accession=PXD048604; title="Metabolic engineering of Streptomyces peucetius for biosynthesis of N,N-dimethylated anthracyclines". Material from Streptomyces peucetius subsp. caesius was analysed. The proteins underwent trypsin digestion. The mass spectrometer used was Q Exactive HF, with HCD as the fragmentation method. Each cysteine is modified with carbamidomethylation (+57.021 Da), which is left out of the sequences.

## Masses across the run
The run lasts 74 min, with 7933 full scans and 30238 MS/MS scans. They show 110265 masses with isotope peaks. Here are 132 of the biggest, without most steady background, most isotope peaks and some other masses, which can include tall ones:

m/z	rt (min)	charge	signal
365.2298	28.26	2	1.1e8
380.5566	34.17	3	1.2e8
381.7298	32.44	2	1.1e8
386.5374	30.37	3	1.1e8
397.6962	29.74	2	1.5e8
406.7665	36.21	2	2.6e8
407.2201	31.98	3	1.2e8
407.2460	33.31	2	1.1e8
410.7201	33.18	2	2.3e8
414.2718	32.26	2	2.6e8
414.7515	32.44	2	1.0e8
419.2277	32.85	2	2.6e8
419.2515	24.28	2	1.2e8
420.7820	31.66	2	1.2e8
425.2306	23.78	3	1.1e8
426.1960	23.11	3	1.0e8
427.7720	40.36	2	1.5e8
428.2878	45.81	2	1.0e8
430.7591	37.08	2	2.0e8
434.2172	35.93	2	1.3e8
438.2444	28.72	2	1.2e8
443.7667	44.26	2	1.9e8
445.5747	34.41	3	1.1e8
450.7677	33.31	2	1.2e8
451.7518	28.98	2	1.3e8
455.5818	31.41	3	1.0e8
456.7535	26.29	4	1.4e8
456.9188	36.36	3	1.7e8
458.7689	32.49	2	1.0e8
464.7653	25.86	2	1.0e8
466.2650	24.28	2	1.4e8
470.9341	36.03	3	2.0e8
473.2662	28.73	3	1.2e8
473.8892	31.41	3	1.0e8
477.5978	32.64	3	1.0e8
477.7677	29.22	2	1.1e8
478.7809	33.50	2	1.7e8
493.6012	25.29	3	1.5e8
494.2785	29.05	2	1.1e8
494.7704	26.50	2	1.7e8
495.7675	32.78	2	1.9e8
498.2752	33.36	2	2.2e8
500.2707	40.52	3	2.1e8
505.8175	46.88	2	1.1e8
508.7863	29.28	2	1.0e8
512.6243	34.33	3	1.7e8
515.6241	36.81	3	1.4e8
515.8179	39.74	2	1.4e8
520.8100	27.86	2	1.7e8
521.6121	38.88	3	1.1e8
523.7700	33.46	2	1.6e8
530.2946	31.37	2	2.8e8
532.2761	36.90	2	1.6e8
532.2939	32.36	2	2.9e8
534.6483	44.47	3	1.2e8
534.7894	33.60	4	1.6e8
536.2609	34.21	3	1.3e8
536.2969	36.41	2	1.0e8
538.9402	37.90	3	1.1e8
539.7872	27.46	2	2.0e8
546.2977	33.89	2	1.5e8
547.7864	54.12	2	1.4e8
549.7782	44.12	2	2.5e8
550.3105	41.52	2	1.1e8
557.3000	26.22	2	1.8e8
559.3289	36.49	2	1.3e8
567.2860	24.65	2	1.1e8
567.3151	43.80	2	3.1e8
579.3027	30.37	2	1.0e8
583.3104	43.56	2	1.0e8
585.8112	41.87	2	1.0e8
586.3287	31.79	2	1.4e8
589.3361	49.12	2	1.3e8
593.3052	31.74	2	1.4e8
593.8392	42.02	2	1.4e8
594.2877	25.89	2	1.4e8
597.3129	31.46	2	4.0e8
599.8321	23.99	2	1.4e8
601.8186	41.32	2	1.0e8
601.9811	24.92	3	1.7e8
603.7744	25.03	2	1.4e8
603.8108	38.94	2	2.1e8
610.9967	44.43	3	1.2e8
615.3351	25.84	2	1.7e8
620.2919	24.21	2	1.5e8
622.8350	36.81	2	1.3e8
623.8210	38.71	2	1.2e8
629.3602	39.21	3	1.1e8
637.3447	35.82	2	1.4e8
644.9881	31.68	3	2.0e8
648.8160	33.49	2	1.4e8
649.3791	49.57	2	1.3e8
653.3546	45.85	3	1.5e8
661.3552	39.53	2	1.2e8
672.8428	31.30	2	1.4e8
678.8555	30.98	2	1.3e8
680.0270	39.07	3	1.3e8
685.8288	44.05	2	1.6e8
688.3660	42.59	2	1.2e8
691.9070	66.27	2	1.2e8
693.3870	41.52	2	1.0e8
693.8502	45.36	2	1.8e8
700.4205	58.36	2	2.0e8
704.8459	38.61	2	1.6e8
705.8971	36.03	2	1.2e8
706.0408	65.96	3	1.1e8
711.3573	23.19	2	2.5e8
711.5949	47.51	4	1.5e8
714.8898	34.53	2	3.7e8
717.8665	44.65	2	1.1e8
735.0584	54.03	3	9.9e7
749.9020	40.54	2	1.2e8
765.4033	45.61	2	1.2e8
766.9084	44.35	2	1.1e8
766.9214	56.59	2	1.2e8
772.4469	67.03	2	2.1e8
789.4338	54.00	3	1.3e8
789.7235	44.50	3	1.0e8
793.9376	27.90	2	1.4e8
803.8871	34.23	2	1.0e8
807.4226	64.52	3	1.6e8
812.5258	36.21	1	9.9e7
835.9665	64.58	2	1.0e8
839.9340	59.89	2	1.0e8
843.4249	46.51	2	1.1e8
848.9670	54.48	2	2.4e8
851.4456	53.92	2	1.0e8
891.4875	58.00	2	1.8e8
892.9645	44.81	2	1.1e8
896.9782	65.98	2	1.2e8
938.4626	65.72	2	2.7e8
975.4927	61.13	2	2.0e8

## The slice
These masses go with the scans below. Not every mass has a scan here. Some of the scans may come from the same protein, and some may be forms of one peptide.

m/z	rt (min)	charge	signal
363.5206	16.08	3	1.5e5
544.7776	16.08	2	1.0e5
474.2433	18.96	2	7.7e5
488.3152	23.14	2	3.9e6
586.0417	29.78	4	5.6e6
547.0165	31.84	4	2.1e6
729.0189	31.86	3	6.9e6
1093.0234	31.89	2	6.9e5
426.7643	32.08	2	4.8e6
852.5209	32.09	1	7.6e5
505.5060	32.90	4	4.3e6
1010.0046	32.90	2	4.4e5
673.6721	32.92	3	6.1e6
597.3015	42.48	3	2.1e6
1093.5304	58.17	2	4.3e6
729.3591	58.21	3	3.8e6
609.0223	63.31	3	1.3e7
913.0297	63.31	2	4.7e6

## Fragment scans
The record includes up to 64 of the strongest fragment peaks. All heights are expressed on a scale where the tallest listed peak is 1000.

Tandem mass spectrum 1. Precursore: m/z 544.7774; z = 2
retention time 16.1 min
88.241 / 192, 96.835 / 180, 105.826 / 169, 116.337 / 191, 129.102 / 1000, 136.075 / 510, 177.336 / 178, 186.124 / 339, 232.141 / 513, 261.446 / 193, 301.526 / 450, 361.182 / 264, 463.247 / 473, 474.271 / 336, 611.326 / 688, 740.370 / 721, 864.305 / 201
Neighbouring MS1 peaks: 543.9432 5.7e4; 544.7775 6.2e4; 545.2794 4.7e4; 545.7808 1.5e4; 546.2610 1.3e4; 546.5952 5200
Proposed sequence: YGKEHLEGR (confidence 99%)
From: NAD(P)/FAD-dependent oxidoreductase (OGH68_14210, A0ABY6I8F8)
Annotation: 740.370 [y6]; 611.326 [y5]; 232.141 [y2]; 136.075 [immonium Y]; 463.247 [y8^2]; 186.124 [int GK]; 474.271 [y4]; 361.182 [y3]

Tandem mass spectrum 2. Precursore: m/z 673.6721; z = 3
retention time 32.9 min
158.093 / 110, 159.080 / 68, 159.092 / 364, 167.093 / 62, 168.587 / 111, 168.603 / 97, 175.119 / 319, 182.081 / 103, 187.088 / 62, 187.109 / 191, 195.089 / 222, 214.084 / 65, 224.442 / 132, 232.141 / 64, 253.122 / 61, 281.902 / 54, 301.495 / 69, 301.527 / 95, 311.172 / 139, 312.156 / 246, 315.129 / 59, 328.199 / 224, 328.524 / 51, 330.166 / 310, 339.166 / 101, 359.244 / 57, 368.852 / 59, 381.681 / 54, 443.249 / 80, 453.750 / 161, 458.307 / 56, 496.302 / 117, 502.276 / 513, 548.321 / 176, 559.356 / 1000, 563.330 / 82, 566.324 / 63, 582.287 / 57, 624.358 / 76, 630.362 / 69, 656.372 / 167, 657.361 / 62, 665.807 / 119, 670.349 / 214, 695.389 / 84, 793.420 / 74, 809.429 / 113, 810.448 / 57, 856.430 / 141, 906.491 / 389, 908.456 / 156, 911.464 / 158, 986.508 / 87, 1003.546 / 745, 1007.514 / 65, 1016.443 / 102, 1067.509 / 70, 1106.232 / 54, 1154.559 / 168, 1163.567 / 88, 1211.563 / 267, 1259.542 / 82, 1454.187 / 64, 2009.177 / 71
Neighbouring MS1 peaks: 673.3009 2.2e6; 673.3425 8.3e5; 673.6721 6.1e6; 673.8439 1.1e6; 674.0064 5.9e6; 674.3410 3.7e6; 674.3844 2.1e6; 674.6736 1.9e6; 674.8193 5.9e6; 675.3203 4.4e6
Proposed sequence: KAGVENAWCPPNAQHALR (confidence 99%)
From: NAD(P)/FAD-dependent oxidoreductase (OGH68_14210, A0ABY6I8F8)
Annotation: 1003.546 [y9]; 502.276 [y9^2]; 906.491 [y8]; 159.092 [immonium W]; 175.119 [y1]; 670.349 [b7]; 453.750 [y8^2]; 856.430 [b8]; 496.302 [y4]; 809.429 [y7]; 158.093 [y1-17]; 1016.443 [b9]; 1163.567 [y10]; 986.508 [y9-17]; 695.389 [y6]; 624.358 [y5]; 315.129 [int ENA]; 582.287 [y10^2]; 359.244 [y3]

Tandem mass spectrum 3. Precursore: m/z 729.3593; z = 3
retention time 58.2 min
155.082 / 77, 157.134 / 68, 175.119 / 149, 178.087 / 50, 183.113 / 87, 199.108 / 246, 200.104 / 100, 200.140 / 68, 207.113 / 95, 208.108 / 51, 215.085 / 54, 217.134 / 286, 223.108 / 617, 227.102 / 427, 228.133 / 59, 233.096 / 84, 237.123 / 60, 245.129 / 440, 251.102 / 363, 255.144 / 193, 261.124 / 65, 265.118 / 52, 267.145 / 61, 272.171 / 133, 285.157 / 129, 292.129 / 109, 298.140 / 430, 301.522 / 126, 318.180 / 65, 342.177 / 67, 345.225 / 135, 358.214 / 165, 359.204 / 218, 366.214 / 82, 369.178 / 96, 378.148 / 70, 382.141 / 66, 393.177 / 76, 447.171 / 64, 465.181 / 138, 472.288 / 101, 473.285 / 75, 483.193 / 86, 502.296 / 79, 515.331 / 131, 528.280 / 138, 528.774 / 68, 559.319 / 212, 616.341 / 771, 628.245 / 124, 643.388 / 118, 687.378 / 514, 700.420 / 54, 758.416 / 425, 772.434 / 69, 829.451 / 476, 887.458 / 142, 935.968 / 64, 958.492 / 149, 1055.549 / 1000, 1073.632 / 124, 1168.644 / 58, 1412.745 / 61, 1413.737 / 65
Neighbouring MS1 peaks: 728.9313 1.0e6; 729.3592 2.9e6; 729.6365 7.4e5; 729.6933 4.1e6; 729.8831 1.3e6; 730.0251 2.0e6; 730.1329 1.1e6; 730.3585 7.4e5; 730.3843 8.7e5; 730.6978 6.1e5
Proposed sequence: SYMTYQPFLPEAAAGSISPR (confidence 99%)
From: NAD(P)/FAD-dependent oxidoreductase (OGH68_14210, A0ABY6I8F8)
Annotation: 1055.549 [y11]; 616.341 [y6]; 223.108 [a2]; 687.378 [y7]; 829.451 [y9]; 245.129 [int PF]; 298.140 [int PEA]; 227.102 [int PE]; 758.416 [y8]; 251.102 [b2]; 217.134 [int PF-28]; 199.108 [int PE-28]; 359.204 [y3]; 559.319 [y5]; 255.144 [y2-17]; 358.214 [int PFL]; 175.119 [y1]; 958.492 [y10]; 528.280 [y11^2]; 465.181 [b4-18]; 272.171 [y2]; 628.245 [b5-18]; 292.129 [int YQ]; 472.288 [y4]; 200.104 [int AAG]; 369.178 [int PEAA]; 483.193 [b4]; 233.096 [b2-18]; 393.177 [int TYQ]; 342.177 [y3-17]; 382.141 [b3]; 1413.737 [y14+i]; 1412.745 [y14]; 237.123 [int TY-28]; 228.133 [y4-17^2]; 1168.644 [y12]; 265.118 [int TY]

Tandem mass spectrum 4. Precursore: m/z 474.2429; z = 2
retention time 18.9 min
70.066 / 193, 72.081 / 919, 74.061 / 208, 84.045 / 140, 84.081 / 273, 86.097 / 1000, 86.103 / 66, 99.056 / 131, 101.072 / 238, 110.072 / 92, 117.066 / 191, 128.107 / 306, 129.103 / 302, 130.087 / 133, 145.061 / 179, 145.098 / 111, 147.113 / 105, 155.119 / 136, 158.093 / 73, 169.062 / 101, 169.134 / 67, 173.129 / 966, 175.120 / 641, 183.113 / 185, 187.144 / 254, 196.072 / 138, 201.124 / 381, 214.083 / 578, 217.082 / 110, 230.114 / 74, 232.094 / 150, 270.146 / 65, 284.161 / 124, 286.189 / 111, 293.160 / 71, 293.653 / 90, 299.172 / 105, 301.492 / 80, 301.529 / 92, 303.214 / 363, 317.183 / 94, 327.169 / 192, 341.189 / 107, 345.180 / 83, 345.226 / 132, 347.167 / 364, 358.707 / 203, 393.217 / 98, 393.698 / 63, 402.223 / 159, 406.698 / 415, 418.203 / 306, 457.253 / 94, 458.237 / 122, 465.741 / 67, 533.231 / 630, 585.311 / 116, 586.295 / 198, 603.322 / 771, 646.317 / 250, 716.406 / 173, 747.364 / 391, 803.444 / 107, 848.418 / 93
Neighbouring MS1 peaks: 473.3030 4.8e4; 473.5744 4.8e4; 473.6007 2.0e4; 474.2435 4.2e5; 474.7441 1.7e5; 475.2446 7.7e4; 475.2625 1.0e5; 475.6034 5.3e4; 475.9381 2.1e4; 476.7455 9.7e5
Proposed sequence: VTTIDQDR (confidence 99%)
From: NAD(P)/FAD-dependent oxidoreductase (OGH68_14210, A0ABY6I8F8)
Annotation: 86.097 [immonium L/I]; 173.129 [a2]; 72.081 [immonium V]; 175.120 [y1]; 533.231 [y4]; 747.364 [y6]; 201.124 [b2]; 418.203 [y3]; 646.317 [y5]; 101.072 [immonium Q]; 74.061 [immonium T]; 183.113 [b2-18]; 84.045 [immonium Q-17]; 284.161 [b3-18]; 848.418 [y7]; 158.093 [y1-17]

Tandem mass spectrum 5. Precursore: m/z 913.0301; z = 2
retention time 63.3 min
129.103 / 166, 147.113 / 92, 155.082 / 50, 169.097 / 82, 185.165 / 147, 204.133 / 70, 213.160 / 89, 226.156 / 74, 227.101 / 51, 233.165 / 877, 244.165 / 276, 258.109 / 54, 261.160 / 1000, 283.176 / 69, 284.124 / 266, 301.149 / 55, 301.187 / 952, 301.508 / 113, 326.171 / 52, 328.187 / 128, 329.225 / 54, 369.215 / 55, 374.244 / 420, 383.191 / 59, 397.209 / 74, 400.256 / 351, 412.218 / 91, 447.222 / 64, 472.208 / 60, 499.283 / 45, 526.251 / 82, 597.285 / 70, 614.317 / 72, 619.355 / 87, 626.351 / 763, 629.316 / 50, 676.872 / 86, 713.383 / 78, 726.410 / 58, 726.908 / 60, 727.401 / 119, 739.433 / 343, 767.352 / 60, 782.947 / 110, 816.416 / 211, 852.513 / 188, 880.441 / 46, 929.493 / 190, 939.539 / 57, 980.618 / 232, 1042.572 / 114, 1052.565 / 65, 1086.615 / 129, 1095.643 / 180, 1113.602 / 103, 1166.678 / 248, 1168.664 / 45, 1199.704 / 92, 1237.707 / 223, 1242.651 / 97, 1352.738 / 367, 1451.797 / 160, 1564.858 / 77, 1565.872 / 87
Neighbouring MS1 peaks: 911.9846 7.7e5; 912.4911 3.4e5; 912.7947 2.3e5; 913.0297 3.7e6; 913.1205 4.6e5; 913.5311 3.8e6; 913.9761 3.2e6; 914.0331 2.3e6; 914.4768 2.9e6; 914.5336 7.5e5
Proposed sequence: FILVDAADKILPEVGPK (confidence 99%)
From: NAD(P)/FAD-dependent oxidoreductase (OGH68_14210, A0ABY6I8F8)
Annotation: 261.160 [b2]; 301.187 [y3]; 233.165 [a2]; 626.351 [y6]; 374.244 [b3]; 1352.738 [y13]; 400.256 [y4]; 739.433 [y7]; 244.165 [y2]; 1166.678 [y11]; 980.618 [y9]; 1237.707 [y12]; 852.513 [y8]; 1095.643 [y10]; 129.103 [y1-18]; 1451.797 [y14]; 185.165 [int LV-28]; 1086.615 [b10]; 328.187 [int LVD]; 782.947 [y15^2]; 1199.704 [b11]; 147.113 [y1]; 213.160 [int LV]; 619.355 [y12^2]; 1565.872 [b15-17+i]; 676.872 [y13^2]; 1564.858 [b15-17]; 226.156 [y2-18]; 283.176 [y3-18]; 726.908 [y14^2+i]; 383.191 [int PEVG]; 726.410 [y14^2]; 258.109 [int DAA]; 326.171 [int PEV]; 227.101 [int PE]; 155.082 [int GP]

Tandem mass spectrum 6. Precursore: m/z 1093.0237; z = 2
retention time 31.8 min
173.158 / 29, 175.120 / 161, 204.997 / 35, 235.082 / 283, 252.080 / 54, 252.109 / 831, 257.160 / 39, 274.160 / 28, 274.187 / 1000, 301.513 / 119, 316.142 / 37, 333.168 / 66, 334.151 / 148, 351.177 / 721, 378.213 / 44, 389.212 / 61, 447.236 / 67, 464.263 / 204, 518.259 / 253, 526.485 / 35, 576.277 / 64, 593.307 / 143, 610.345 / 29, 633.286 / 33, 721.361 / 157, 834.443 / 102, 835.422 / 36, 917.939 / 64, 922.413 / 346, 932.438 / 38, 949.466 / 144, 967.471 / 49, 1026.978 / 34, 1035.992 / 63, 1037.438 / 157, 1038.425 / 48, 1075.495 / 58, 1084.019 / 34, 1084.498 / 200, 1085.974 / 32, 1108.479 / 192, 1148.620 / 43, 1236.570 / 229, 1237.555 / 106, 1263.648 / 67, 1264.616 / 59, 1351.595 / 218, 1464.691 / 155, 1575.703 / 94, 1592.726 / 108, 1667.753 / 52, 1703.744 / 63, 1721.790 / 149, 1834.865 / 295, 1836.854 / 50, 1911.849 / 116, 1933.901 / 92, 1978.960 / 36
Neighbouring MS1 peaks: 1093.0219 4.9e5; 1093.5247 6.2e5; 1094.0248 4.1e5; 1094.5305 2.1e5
Proposed sequence: NHVLEQLDKADSTTDEDVR (confidence 99%)
From: NAD(P)/FAD-dependent oxidoreductase (OGH68_14210, A0ABY6I8F8)
Annotation: 274.187 [y2]; 252.109 [b2]; 351.177 [b3]; 922.413 [y8]; 1834.865 [y16]; 235.082 [b2-17]; 518.259 [y4]; 1236.570 [y11]; 1351.595 [y12]; 464.263 [b4]; 1084.498 [precursor-17^2]; 1108.479 [y10]; 175.120 [y1]; 721.361 [b6]; 1037.438 [y9]; 1464.691 [y13]; 1721.790 [y15]; 334.151 [b3-17]; 949.466 [b8]; 593.307 [b5]; 1911.849 [b17]; 1592.726 [y14]; 834.443 [b7]; 1575.703 [y14-17]; 1933.901 [y17]; 447.236 [b4-17]; 1263.648 [b11]; 333.168 [b3-18]; 576.277 [b5-17]; 917.939 [y16^2]; 1703.744 [y15-18]; 1035.992 [y18^2]; 389.212 [y3]; 967.471 [y17^2]; 1148.620 [b10]; 257.160 [y2-17]; 932.438 [b8-17]; 1026.978 [y18-18^2]; 1084.019 [precursor-18^2]; 633.286 [y5]

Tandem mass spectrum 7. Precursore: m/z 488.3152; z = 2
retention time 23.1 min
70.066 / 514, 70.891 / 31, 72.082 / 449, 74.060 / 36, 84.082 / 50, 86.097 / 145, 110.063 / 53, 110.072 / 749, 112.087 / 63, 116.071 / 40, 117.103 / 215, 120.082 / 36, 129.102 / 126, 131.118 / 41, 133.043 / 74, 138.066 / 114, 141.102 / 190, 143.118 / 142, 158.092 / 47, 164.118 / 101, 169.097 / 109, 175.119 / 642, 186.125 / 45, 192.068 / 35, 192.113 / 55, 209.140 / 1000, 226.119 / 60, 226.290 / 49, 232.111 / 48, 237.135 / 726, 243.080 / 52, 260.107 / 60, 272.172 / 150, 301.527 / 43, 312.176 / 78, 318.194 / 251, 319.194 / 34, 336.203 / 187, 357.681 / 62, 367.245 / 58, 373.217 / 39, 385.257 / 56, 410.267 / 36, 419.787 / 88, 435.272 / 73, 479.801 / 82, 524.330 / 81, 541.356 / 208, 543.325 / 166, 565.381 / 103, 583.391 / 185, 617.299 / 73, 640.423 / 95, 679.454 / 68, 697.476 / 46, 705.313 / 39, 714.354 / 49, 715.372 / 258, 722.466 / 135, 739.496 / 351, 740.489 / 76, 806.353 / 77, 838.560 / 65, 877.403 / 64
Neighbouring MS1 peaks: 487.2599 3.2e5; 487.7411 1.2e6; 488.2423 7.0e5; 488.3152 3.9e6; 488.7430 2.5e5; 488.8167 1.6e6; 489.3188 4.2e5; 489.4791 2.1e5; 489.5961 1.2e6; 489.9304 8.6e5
Proposed sequence: HVVVPLRR (confidence 99%)
From: NAD(P)/FAD-dependent oxidoreductase (OGH68_14210, A0ABY6I8F8)
Annotation: 209.140 [a2]; 110.072 [immonium H]; 237.135 [b2]; 175.119 [y1]; 70.066 [immonium P]; 72.082 [immonium V]; 739.496 [y6]; 318.194 [b3-18]; 541.356 [y4]; 336.203 [b3]; 86.097 [immonium L/I]; 722.466 [y6-17]; 640.423 [y5]; 419.787 [y7^2]; 479.801 [precursor-17^2]; 524.330 [y4-17]; 435.272 [b4]; 838.560 [y7]; 112.087 [immonium R-17]; 367.245 [int PLR]; 158.092 [y1-17]

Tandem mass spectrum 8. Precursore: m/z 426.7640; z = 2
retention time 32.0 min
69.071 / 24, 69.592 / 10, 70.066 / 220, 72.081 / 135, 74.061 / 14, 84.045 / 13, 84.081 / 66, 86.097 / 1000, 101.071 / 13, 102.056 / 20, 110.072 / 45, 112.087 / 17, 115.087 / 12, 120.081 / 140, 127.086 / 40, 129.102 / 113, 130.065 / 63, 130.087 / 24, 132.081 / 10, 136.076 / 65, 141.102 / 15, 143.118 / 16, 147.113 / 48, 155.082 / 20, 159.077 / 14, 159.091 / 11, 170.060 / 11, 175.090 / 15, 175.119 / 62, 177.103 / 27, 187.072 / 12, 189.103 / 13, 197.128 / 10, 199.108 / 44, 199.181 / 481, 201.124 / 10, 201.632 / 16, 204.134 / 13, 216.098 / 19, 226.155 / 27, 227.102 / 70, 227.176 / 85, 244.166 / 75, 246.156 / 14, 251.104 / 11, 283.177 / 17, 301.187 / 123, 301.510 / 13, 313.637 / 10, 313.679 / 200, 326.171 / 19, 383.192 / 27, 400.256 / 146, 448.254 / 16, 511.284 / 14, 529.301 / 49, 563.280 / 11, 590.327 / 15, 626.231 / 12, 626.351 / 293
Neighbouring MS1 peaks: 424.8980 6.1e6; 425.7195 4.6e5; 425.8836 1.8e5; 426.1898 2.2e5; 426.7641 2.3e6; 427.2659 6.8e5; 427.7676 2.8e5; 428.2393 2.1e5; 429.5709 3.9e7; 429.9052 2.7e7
Against scan 5, this peptide measures about 972.53 Da lighter. Shared peaks include scan 5's y1, y2, y3, y4 and y6. Shifted by that mass: scan 5's b11 to 227.176 (b2 here).
Proposed sequence: ILPEVGPK (confidence 99%)
From: NAD(P)/FAD-dependent oxidoreductase (OGH68_14210, A0ABY6I8F8)
Annotation: 86.097 [immonium L/I]; 199.181 [a2]; 626.351 [y6]; 70.066 [immonium P]; 313.679 [y6^2]; 400.256 [y4]; 72.081 [immonium V]; 301.187 [y3]; 129.102 [y1-18]; 227.176 [b2]; 244.166 [y2]; 227.102 [int PE]; 84.081 [immonium K-17]; 529.301 [y5]; 147.113 [y1]; 199.108 [int PE-28]; 127.086 [int GP-28]; 383.192 [int PEVG]; 226.155 [y2-18]; 130.087 [y1-17]; 102.056 [immonium E]; 155.082 [int GP]; 326.171 [int PEV]; 283.177 [y3-18]; 511.284 [y5-18]; 84.045 [immonium E-18]

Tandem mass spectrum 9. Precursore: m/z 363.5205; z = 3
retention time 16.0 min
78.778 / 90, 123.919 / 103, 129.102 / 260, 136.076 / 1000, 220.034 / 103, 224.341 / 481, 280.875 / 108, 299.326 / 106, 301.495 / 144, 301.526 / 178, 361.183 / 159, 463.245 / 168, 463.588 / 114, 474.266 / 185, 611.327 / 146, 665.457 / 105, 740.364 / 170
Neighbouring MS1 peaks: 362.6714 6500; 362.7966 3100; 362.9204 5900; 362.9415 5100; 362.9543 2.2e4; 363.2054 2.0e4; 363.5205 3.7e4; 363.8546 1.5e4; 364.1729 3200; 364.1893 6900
Same neutral mass as scan 1, in a different charge state and at about the same time. The peaks in common include scan 1's y3, y4, y5, y6 and y8^2.
Proposed sequence: YGKEHLEGR (confidence 99%)
From: NAD(P)/FAD-dependent oxidoreductase (OGH68_14210, A0ABY6I8F8)
Annotation: 136.076 [immonium Y]; 474.266 [y4]; 740.364 [y6]; 463.245 [y8^2]; 361.183 [y3]; 611.327 [y5]

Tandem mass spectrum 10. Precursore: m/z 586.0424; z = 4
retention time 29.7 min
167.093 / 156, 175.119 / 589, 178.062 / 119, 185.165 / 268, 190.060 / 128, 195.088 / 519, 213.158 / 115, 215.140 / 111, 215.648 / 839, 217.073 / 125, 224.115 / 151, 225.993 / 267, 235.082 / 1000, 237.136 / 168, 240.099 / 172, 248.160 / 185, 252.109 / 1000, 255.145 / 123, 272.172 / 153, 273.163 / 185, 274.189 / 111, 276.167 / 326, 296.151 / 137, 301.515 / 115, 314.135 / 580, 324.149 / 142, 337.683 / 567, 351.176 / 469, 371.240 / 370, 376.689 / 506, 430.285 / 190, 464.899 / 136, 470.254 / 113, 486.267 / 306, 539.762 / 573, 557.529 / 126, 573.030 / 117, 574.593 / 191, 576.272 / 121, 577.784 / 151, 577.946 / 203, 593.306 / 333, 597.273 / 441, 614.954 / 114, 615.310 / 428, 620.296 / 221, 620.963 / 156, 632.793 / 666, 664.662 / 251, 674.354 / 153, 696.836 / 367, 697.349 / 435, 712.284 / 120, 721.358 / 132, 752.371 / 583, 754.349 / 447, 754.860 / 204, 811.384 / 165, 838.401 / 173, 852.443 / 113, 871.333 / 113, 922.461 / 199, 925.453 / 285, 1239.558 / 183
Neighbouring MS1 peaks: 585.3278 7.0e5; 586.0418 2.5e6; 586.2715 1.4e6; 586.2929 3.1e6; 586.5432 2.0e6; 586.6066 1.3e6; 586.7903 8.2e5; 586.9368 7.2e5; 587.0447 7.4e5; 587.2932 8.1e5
Relative to scan 6, this peptide measures about 156.11 Da heavier. Shared peaks include that scan's b2, b3, b5, b6 and y1. Moved by the same mass: scan 6's y2 to 430.285 (y3 here), y4 to 674.354 (y5 here).
Proposed sequence: NHVLEQLDKADSTTDEDVRR (confidence 99%)
From: NAD(P)/FAD-dependent oxidoreductase (OGH68_14210, A0ABY6I8F8)
Annotation: 235.082 [b2-17]; 252.109 [b2]; 215.648 [y3^2]; 632.793 [y11^2]; 175.119 [y1]; 539.762 [y9^2]; 337.683 [y5^2]; 351.176 [b3]; 754.349 [y13^2]; 597.273 [y10^2]; 697.349 [y18^3]; 696.836 [y12^2]; 593.306 [b5]; 185.165 [int VL-28]; 430.285 [y3]; 273.163 [y4^2]; 237.136 [int HV]; 674.354 [y5]; 224.115 [a2]; 464.899 [y12^3]; 721.358 [b6]; 557.529 [y19^4]; 576.272 [b5-17]; 213.158 [int VL]
Looks chimeric with: GHHWGMEAVHEDVPR/3 at m/z 586.27, with 195.088 [b2]; 272.172 [y2]; 371.240 [y3]; 486.267 [y4]; 615.310 [y5]; 752.371 [y6]

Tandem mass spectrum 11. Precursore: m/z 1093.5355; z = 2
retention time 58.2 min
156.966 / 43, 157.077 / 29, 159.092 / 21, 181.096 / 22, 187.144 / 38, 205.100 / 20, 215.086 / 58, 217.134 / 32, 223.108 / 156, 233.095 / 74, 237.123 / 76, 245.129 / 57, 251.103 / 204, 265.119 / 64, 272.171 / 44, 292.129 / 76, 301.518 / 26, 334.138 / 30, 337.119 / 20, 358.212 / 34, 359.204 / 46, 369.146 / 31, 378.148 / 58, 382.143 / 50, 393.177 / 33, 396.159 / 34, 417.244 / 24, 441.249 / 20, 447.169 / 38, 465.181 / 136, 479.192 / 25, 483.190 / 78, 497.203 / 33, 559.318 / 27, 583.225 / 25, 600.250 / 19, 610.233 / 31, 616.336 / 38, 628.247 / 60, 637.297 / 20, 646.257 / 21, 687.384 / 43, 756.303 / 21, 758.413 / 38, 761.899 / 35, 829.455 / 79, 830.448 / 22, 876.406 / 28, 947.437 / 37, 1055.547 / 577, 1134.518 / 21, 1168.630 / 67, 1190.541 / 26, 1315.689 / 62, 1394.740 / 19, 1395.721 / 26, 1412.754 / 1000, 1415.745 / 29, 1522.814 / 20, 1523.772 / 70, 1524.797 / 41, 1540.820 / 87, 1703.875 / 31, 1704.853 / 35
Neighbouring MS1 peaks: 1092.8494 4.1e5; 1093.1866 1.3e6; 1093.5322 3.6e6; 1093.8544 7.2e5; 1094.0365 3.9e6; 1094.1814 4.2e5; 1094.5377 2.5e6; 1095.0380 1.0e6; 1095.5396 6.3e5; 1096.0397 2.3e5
Same neutral mass as scan 3, in a different charge state and at about the same time. Recurring here: scan 3's y5, y6, y7, y8, y9, y11, y12 and y14.
Proposed sequence: SYMTYQPFLPEAAAGSISPR (confidence 99%)
From: NAD(P)/FAD-dependent oxidoreductase (OGH68_14210, A0ABY6I8F8)
Annotation: 1412.754 [y14]; 1055.547 [y11]; 251.103 [b2]; 223.108 [a2]; 465.181 [b4-18]; 1540.820 [y15]; 829.455 [y9]; 483.190 [b4]; 237.123 [int TY-28]; 292.129 [int YQ]; 233.095 [b2-18]; 1523.772 [y15-17]; 1168.630 [y12]; 265.119 [int TY]; 1315.689 [y13]; 628.247 [b5-18]; 378.148 [int YMT-18]; 245.129 [int PF]; 382.143 [b3]; 359.204 [y3]; 272.171 [y2]; 687.384 [y7]; 616.336 [y6]; 758.413 [y8]; 761.899 [y15-18^2]; 358.212 [int PFL]; 396.159 [int YMT]; 393.177 [int TYQ]; 217.134 [int PF-28]; 1703.875 [y16]; 559.318 [y5]; 1395.721 [y14-17]; 646.257 [b5]; 756.303 [b6-18]; 1522.814 [y15-18]; 1394.740 [y14-18]

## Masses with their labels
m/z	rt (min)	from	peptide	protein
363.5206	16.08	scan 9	YGKEHLEGR	NAD(P)/FAD-dependent oxidoreductase (A0ABY6I8F8)
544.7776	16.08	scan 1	YGKEHLEGR	NAD(P)/FAD-dependent oxidoreductase (A0ABY6I8F8)
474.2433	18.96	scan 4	VTTIDQDR	NAD(P)/FAD-dependent oxidoreductase (A0ABY6I8F8)
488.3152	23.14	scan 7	HVVVPLRR	NAD(P)/FAD-dependent oxidoreductase (A0ABY6I8F8)
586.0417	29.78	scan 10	NHVLEQLDKADSTTDEDVRR	NAD(P)/FAD-dependent oxidoreductase (A0ABY6I8F8)
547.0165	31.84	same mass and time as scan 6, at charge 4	NHVLEQLDKADSTTDEDVR	NAD(P)/FAD-dependent oxidoreductase (A0ABY6I8F8)
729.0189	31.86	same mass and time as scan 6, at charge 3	NHVLEQLDKADSTTDEDVR	NAD(P)/FAD-dependent oxidoreductase (A0ABY6I8F8)
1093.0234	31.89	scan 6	NHVLEQLDKADSTTDEDVR	NAD(P)/FAD-dependent oxidoreductase (A0ABY6I8F8)
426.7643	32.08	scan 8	ILPEVGPK	NAD(P)/FAD-dependent oxidoreductase (A0ABY6I8F8)
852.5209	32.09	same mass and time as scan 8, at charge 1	ILPEVGPK	NAD(P)/FAD-dependent oxidoreductase (A0ABY6I8F8)
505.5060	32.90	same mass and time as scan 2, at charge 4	KAGVENAWCPPNAQHALR	NAD(P)/FAD-dependent oxidoreductase (A0ABY6I8F8)
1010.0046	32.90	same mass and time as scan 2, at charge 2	KAGVENAWCPPNAQHALR	NAD(P)/FAD-dependent oxidoreductase (A0ABY6I8F8)
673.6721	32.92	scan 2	KAGVENAWCPPNAQHALR	NAD(P)/FAD-dependent oxidoreductase (A0ABY6I8F8)
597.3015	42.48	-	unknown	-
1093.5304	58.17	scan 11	SYMTYQPFLPEAAAGSISPR	NAD(P)/FAD-dependent oxidoreductase (A0ABY6I8F8)
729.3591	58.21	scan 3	SYMTYQPFLPEAAAGSISPR	NAD(P)/FAD-dependent oxidoreductase (A0ABY6I8F8)
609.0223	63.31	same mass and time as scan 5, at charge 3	FILVDAADKILPEVGPK	NAD(P)/FAD-dependent oxidoreductase (A0ABY6I8F8)
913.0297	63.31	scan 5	FILVDAADKILPEVGPK	NAD(P)/FAD-dependent oxidoreductase (A0ABY6I8F8)

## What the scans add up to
- Scans 1, 2, 3, 4, 5, 6, 7, 8, 9, 10 and 11: 9 peptides of NAD(P)/FAD-dependent oxidoreductase (OGH68_14210, A0ABY6I8F8). These scans cover residues 43-70, 82-89, 143-162, 204-220, 224-232 and 318-335 of its 459 residues.